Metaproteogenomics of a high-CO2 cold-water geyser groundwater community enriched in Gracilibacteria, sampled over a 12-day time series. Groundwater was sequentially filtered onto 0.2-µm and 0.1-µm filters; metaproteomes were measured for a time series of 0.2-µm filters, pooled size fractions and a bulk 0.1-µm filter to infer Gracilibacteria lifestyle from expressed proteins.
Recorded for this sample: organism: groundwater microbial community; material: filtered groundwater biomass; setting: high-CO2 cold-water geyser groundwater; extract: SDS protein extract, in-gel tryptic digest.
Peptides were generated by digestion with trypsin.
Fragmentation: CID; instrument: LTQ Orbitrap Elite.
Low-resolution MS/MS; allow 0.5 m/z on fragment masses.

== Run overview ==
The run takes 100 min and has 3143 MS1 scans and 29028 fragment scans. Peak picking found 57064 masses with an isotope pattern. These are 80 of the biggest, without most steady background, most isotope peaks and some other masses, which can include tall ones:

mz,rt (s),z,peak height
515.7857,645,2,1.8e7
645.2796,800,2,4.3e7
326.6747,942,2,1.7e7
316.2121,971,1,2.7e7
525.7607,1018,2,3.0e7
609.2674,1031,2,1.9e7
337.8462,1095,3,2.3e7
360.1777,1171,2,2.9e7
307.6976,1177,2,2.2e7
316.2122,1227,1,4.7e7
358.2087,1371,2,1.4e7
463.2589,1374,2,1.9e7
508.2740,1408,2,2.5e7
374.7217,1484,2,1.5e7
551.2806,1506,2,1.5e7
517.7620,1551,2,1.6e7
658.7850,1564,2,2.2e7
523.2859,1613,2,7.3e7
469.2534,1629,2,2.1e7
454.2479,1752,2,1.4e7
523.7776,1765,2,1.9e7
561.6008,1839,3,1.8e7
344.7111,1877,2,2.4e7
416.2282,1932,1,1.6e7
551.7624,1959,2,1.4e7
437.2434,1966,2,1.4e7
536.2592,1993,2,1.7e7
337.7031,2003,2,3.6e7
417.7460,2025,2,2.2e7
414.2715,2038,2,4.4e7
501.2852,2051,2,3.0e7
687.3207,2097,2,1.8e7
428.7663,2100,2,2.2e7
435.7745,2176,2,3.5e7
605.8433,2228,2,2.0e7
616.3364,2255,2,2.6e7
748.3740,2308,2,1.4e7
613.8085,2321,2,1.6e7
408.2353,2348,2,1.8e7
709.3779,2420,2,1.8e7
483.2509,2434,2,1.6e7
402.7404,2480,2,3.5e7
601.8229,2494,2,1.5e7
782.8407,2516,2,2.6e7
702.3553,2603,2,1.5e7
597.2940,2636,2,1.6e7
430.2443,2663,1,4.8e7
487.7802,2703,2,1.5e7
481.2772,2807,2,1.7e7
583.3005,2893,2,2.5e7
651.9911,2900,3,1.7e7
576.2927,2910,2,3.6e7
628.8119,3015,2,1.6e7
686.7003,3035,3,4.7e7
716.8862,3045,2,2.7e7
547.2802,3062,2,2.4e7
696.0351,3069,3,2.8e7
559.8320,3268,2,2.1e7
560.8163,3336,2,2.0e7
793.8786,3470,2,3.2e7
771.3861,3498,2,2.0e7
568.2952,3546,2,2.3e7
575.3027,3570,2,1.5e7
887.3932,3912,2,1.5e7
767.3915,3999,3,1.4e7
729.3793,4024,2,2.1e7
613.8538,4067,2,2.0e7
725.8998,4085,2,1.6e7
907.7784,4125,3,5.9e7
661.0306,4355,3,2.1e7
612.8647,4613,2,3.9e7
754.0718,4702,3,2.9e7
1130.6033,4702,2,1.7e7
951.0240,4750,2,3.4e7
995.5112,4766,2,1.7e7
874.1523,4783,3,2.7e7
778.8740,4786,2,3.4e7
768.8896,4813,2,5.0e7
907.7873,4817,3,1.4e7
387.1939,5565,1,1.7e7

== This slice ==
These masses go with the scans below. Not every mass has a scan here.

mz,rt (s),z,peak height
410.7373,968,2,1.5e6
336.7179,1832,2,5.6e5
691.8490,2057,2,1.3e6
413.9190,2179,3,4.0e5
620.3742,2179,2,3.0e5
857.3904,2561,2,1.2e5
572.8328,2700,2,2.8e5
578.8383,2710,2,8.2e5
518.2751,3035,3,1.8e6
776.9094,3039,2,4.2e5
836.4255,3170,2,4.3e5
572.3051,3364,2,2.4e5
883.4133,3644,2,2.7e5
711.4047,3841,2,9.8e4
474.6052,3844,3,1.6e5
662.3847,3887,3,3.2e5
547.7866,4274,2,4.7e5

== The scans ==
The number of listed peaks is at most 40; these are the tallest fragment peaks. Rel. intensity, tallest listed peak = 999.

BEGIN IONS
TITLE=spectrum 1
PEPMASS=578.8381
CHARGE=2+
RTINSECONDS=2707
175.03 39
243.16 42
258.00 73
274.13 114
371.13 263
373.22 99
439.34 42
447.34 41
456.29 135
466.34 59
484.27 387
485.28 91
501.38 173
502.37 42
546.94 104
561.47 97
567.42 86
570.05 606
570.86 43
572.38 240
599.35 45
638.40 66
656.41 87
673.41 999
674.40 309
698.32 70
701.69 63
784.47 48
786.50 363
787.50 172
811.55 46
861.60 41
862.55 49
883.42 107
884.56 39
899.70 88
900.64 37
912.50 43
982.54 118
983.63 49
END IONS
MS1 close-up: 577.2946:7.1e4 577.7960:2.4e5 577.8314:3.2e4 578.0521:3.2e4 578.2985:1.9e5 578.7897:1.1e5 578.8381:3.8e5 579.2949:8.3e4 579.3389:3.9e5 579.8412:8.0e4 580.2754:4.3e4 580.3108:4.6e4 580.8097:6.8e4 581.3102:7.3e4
Ranking:
1. AGELITAQVVR | 0.99
What each peak is: y1+ at 175.03; y2+ at 274.13; y3+ at 373.22; y4+ at 501.38; y5+ at 572.38; y6+ at 673.41; y7+ at 786.50; y8+ at 899.70; b3+ at 258.00; b4+ at 371.13; b5+ at 484.27; b8+ at 784.47; b9+ at 883.42; b10+ at 982.54; b5-H2O+ at 466.34; b6-H2O+ at 567.42; b7-H2O+ at 638.40; a5+ at 456.29; b7+ or y6-NH3+ at 656.41; precursor-H2O++ at 570.05; b5+ iso1 at 485.28; y4+ iso1 at 502.37; y6+ iso1 at 674.40; y7+ iso1 at 787.50; b9+ iso1 at 884.56; y8+ iso1 at 900.64; b10+ iso1 at 983.63

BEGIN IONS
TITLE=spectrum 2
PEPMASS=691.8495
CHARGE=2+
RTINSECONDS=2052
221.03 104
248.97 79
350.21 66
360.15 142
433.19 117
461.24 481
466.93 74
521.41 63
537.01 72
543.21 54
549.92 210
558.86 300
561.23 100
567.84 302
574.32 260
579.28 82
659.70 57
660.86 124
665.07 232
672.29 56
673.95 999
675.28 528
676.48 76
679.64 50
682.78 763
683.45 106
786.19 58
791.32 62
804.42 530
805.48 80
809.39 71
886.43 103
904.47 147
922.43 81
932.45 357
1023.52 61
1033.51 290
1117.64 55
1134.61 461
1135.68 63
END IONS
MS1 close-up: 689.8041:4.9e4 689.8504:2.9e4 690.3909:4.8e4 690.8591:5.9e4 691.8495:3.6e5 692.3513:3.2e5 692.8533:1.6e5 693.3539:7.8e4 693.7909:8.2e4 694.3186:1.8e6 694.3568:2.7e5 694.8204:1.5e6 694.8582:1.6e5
Ranking:
1. TFTTQETLTNAR | 0.99
What each peak is: y3+ at 360.15; y4+ at 461.24; y5+ at 574.32; y6+ at 675.28; y7+ at 804.42; y8+ at 932.45; y8++ at 466.93; y9+ at 1033.51; y10+ at 1134.61; y10++ at 567.84; b2+ at 248.97; b3+ at 350.21; b5+ at 579.28; b7+ at 809.39; b8+ at 922.43; b9+ at 1023.52; y10-NH3+ at 1117.64; y10-H2O++ at 558.86; b4-H2O+ at 433.19; b5-H2O+ at 561.23; b7-H2O+ at 791.32; b8-H2O+ at 904.47; a2+ at 221.03; precursor-H2O++ at 682.78; y7+ iso1 at 805.48; y10+ iso1 at 1135.68

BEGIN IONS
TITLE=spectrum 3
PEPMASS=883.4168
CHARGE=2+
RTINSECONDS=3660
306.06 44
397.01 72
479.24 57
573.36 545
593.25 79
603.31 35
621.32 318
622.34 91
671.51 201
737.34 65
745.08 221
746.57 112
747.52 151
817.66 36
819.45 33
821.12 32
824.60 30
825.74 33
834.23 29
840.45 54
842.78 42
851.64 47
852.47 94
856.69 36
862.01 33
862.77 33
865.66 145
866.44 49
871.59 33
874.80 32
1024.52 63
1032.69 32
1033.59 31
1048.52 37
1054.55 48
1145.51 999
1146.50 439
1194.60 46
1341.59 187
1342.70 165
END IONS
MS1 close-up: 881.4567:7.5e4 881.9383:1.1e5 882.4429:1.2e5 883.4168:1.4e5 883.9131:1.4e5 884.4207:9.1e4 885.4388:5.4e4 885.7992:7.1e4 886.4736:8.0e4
Ranking:
1. GGYFPVPPVDSTQDMR | 0.99
What each peak is: y2+ at 306.06; y6+ at 737.34; y7+ at 852.47; y9+ at 1048.52; y10+ at 1145.51; y10++ at 573.36; y12+ at 1341.59; y12++ at 671.51; y13++ at 745.08; b6+ at 621.32; b6-H2O+ at 603.31; a6+ at 593.25; b6+ iso1 at 622.34; y10+ iso1 at 1146.50; y12+ iso1 at 1342.70

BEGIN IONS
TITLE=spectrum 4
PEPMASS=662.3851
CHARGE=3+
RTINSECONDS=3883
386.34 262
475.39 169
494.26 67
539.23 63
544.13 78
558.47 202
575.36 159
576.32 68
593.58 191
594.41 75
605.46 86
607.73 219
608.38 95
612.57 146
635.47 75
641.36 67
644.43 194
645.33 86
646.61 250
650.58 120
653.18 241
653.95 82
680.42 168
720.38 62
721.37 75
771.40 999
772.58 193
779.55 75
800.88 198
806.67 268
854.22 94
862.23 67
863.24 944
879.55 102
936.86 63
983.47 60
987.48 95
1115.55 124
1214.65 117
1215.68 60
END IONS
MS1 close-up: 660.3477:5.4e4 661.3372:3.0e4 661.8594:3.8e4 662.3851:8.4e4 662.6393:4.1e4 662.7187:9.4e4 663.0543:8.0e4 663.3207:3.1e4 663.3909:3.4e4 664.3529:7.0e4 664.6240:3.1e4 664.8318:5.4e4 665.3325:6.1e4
Ranking:
1. FILATTDPQKVPVTVLSR | 0.99
What each peak is: y5+ at 575.36; y7+ at 771.40; y7++ at 386.34; y11++ at 612.57; y13++ at 720.38; y15++ at 806.67; y16++ at 863.24; b9+ at 987.48; b9++ at 494.26; b10+ at 1115.55; b10++ at 558.47; b11+ at 1214.65; y5+ iso1 at 576.32; y7+ iso1 at 772.58; b11+ iso1 at 1215.68

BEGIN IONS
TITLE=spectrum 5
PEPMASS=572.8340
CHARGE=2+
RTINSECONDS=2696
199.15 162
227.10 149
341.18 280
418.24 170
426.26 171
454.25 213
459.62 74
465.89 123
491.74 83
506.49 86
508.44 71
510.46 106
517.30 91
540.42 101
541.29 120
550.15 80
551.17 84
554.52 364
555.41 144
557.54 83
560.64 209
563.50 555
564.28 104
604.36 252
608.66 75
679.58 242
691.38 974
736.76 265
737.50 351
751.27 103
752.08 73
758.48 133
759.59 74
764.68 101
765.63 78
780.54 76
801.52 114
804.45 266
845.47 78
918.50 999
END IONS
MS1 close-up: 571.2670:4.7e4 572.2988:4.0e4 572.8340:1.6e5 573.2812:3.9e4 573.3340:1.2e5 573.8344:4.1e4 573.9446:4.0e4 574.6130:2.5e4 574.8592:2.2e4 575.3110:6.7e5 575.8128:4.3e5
Ranking:
1. IINISSVN[Deamidated]GVK | 0.90
What each peak is: y4+ at 418.24; y5+ at 517.30; y6+ at 604.36; y7+ at 691.38; y8+ at 804.45; y9+ at 918.50; y9++ at 459.62; b2+ at 227.10; b3+ at 341.18; b4+ at 454.25; b5+ at 541.29; a2+ at 199.15; a4+ at 426.26; precursor-H2O++ at 563.50

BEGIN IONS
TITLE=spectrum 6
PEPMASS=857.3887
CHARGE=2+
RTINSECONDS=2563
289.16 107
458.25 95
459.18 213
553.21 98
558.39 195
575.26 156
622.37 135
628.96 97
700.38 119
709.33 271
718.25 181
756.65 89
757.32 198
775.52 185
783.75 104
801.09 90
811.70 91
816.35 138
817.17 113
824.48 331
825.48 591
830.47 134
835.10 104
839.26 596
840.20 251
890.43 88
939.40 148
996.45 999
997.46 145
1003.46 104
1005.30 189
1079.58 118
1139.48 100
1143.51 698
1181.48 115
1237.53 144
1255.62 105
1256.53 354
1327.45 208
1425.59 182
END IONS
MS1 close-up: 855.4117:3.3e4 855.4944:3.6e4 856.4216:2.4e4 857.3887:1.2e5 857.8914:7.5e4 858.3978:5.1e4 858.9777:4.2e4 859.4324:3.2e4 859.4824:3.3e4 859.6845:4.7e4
Ranking:
1. LSGEALM[Oxidation]GDDSYGINR | 0.99
What each peak is: y2+ at 289.16; y4+ at 459.18; y5+ at 622.37; y6+ at 709.33; y7+ at 824.48; y8+ at 939.40; y9+ at 996.45; y10+ at 1143.51; y11+ at 1256.53; y11++ at 628.96; y12+ at 1327.45; y15++ at 801.09; b5+ at 458.25; b7+ at 718.25; b8+ at 775.52; b9+ at 890.43; b10+ at 1005.30; b12+ at 1255.62; b14+ at 1425.59; b6-H2O+ at 553.21; b7-H2O+ at 700.38; b12-H2O+ at 1237.53; b8-H2O+ or y14++ at 757.32; y9+ iso1 at 997.46

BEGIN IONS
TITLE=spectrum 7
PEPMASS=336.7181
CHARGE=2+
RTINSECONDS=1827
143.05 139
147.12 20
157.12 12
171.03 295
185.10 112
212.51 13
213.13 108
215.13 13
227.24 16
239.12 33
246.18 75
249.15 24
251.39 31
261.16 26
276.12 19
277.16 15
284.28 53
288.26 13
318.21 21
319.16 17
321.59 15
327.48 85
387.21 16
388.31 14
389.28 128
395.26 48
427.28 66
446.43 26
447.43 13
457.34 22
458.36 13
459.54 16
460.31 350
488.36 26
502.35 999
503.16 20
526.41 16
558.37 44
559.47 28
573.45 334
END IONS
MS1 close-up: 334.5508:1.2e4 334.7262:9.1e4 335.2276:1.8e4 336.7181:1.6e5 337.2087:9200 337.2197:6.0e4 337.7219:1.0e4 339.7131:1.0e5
Ranking: none found

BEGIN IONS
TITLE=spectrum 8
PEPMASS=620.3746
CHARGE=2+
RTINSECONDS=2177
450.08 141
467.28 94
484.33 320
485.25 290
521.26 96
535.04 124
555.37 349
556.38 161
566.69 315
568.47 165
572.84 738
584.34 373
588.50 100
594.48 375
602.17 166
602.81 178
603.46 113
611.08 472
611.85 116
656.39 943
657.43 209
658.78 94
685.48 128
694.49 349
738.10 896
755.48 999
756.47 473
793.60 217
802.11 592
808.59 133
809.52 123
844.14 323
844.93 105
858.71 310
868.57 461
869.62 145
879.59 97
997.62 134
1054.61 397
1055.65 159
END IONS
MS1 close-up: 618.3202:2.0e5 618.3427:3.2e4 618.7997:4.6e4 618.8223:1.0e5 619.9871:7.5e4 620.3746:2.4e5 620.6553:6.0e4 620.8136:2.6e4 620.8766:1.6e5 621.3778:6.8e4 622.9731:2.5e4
Ranking:
1. GKGEIVTAPVIR | 0.99
What each peak is: y4+ at 484.33; y5+ at 555.37; y6+ at 656.39; y7+ at 755.48; y8+ at 868.57; y9+ at 997.62; y10+ at 1054.61; b5+ at 485.25; b6+ at 584.34; b7+ at 685.48; b5-H2O+ or y4-NH3+ at 467.28; precursor-H2O++ at 611.08; y5+ iso1 at 556.38; y6+ iso1 at 657.43; y8+ iso1 at 869.62; y10+ iso1 at 1055.65

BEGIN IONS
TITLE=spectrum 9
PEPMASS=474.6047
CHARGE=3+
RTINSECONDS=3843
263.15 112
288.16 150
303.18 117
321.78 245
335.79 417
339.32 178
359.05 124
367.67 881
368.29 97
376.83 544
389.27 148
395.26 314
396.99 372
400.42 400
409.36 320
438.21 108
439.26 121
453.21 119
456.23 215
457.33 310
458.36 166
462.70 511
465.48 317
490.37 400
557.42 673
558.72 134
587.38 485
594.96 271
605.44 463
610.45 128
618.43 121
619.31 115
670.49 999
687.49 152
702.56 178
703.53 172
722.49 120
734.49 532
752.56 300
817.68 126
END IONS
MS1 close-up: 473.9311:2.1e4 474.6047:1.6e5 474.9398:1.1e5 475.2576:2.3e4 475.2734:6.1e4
Ranking:
1. TDKLVIFDTTLR | 0.99
What each peak is: y2+ at 288.16; y3+ at 389.27; y4+ at 490.37; y5+ at 605.44; y6+ at 752.56; y6++ at 376.83; b5+ at 557.42; b6+ at 670.49; b6++ at 335.79; b7+ at 817.68; b7++ at 409.36

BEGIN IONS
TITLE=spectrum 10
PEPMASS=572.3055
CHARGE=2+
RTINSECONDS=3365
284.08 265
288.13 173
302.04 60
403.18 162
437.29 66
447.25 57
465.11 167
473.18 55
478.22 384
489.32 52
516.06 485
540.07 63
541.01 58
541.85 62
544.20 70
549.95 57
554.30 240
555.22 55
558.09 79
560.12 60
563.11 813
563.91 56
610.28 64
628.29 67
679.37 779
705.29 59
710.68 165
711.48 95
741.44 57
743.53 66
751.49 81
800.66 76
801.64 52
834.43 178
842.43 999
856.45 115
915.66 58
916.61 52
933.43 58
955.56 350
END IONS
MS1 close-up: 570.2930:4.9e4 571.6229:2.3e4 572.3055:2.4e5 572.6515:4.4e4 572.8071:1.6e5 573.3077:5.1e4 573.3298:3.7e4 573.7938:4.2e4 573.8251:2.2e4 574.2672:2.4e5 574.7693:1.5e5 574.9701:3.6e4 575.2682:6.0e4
Ranking:
1. STIYYIDIR | 0.99
What each peak is: y2+ at 288.13; y3+ at 403.18; y5+ at 679.37; y6+ at 842.43; y7+ at 955.56; y7++ at 478.22; b3+ at 302.04; b4+ at 465.11; b5+ at 628.29; b6+ at 741.44; b7+ at 856.45; b3-H2O+ at 284.08; b4-H2O+ at 447.25; b5-H2O+ at 610.28; a4+ at 437.29; precursor-H2O++ at 563.11

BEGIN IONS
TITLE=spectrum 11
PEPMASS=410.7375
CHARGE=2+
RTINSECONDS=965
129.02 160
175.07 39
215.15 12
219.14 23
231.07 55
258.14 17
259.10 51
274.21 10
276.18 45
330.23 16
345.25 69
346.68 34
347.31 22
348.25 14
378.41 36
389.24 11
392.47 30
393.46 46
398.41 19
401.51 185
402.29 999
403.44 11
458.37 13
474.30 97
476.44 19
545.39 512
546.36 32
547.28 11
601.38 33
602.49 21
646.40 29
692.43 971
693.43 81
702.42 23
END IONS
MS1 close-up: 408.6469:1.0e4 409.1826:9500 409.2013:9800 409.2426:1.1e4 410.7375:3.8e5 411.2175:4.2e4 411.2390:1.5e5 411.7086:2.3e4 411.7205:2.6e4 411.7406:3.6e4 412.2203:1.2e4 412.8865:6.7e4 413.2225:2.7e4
Ranking:
1. KFAQ[Deamidated]AVR | 0.99
What each peak is: y1+ at 175.07; y2+ at 274.21; y3+ at 345.25; y4+ at 474.30; y5+ at 545.39; y6+ at 692.43; y6++ at 346.68; b2+ at 276.18; b3+ at 347.31; b6+ at 646.40; b2-NH3+ at 259.10; b3-NH3+ at 330.23; precursor-H2O++ at 401.51; y5+ iso1 at 546.36; y6+ iso1 at 693.43

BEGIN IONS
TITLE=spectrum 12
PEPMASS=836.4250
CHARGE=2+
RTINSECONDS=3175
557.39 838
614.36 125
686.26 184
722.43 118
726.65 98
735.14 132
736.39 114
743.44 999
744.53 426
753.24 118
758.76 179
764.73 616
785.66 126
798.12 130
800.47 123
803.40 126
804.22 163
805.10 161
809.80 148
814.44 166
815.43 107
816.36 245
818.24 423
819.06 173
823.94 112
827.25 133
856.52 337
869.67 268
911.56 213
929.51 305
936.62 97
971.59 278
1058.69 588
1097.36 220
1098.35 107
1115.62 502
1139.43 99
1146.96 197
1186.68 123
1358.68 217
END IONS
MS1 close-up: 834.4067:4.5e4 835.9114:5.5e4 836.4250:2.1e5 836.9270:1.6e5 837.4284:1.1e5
Ranking:
1. ALEGDQSDIGEPSIIK | 0.99
What each peak is: y5+ at 557.39; y7+ at 743.44; y8+ at 856.52; y9+ at 971.59; y10+ at 1058.69; y11+ at 1186.68; y13+ at 1358.68; b6+ at 614.36; b8+ at 816.36; b9+ at 929.51; b11+ at 1115.62; precursor-H2O++ at 827.25; y7+ iso1 at 744.53

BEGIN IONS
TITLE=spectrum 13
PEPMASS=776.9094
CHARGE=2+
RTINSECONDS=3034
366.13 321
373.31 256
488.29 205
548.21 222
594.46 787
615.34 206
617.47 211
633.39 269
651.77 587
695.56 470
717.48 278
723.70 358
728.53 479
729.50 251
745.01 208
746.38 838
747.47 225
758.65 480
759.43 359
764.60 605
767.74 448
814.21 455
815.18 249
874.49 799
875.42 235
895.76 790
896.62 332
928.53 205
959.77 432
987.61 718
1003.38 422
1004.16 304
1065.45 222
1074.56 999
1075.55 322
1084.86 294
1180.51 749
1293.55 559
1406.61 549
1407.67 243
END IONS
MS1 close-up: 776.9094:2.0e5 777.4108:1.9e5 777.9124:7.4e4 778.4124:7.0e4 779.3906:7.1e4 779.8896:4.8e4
Ranking:
1. YSDLSLKEEDLIK | 0.99
What each peak is: y3+ at 373.31; y4+ at 488.29; y5+ at 617.47; y6+ at 746.38; y7+ at 874.49; y8+ at 987.61; y9+ at 1074.56; y10++ at 594.46; y11++ at 651.77; y12++ at 695.56; b3+ at 366.13; b9+ at 1065.45; b10+ at 1180.51; b11+ at 1293.55; b12+ at 1406.61; b5-H2O+ at 548.21; precursor-H2O++ at 767.74; y6+ iso1 at 747.47; y7+ iso1 at 875.42; y9+ iso1 at 1075.55; b12+ iso1 at 1407.67

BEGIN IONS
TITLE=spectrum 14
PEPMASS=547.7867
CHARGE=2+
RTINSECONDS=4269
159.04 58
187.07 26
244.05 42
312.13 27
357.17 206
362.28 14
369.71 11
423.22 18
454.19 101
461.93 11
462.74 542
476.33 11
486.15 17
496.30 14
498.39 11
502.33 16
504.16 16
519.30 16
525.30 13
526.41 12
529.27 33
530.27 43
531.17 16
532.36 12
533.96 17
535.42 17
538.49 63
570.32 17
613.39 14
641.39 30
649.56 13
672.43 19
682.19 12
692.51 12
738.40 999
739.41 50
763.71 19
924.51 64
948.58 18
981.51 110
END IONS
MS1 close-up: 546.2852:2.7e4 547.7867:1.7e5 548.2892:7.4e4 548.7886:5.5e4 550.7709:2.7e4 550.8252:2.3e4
Ranking:
1. IGWPAFFEK | 0.99
What each peak is: y5+ at 641.39; y6+ at 738.40; y7+ at 924.51; y7++ at 462.74; y8+ at 981.51; b3+ at 357.17; b4+ at 454.19; y5-H2O++ at 312.13; immonium W at 159.04; y6+ iso1 at 739.41

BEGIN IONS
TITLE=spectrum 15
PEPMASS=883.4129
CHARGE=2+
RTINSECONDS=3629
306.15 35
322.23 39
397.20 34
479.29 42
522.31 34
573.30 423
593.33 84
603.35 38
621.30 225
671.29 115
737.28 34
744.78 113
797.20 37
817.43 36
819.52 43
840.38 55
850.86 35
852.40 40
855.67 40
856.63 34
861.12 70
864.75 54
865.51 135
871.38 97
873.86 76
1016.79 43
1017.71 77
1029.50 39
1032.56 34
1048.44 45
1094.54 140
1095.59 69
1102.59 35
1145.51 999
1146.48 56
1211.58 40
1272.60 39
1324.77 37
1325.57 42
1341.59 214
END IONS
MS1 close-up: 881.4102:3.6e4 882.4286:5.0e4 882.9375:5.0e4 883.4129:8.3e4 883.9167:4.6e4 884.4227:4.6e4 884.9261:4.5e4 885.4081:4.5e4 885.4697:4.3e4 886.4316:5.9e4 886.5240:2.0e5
Same precursor as scan 3. Shared peaks include that scan's y6+, y7+, y9+, y10+, y10++, y12+, y12++ and y13++.
Ranking:
1. GGYFPVPPVDSTQDMR | 0.99
What each peak is: y2+ at 306.15; y6+ at 737.28; y7+ at 852.40; y9+ at 1048.44; y10+ at 1145.51; y10++ at 573.30; y12+ at 1341.59; y12++ at 671.29; y13++ at 744.78; b5+ at 522.31; b6+ at 621.30; b10+ at 1029.50; b6-H2O+ at 603.35; a4+ at 397.20; a6+ at 593.33; y10+ iso1 at 1146.48

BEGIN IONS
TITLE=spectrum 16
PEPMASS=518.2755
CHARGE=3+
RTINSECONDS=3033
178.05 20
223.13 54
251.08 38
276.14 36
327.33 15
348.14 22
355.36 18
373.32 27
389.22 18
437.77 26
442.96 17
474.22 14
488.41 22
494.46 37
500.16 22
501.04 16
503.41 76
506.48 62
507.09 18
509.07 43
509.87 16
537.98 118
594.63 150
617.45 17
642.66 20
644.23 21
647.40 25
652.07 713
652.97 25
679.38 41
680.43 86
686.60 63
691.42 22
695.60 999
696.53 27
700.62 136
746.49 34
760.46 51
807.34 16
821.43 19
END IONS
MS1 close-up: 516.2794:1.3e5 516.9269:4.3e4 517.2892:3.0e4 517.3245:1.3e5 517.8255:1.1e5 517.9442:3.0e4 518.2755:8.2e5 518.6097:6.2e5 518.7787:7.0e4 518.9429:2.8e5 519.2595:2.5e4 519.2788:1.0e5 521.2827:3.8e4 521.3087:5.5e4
Same neutral mass as scan 13, at another charge and at about the same time. Recurring here: that scan's y3+, y4+, y6+, y10++, y11++ and y12++.
Ranking:
1. YSDLSLKEEDLIK | 0.99
What each peak is: y3+ at 373.32; y4+ at 488.41; y6+ at 746.49; y7++ at 437.77; y8++ at 494.46; y9++ at 537.98; y10++ at 594.63; y11++ at 652.07; y12++ at 695.60; b2+ at 251.08; b6+ at 679.38; b11++ at 647.40; b3-H2O+ at 348.14; a2+ at 223.13

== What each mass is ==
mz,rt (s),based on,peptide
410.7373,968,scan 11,KFAQ[Deamidated]AVR
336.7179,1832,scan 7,not assigned
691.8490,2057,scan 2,TFTTQETLTNAR
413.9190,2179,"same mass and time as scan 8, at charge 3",GKGEIVTAPVIR
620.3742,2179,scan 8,GKGEIVTAPVIR
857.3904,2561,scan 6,LSGEALM[Oxidation]GDDSYGINR
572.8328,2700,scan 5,IINISSVN[Deamidated]GVK
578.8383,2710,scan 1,AGELITAQVVR
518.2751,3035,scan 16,YSDLSLKEEDLIK
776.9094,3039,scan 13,YSDLSLKEEDLIK
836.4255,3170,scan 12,ALEGDQSDIGEPSIIK
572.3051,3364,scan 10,STIYYIDIR
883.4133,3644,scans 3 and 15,GGYFPVPPVDSTQDMR
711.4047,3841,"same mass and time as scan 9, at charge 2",TDKLVIFDTTLR
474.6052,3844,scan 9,TDKLVIFDTTLR
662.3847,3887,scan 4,FILATTDPQKVPVTVLSR
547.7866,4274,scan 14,IGWPAFFEK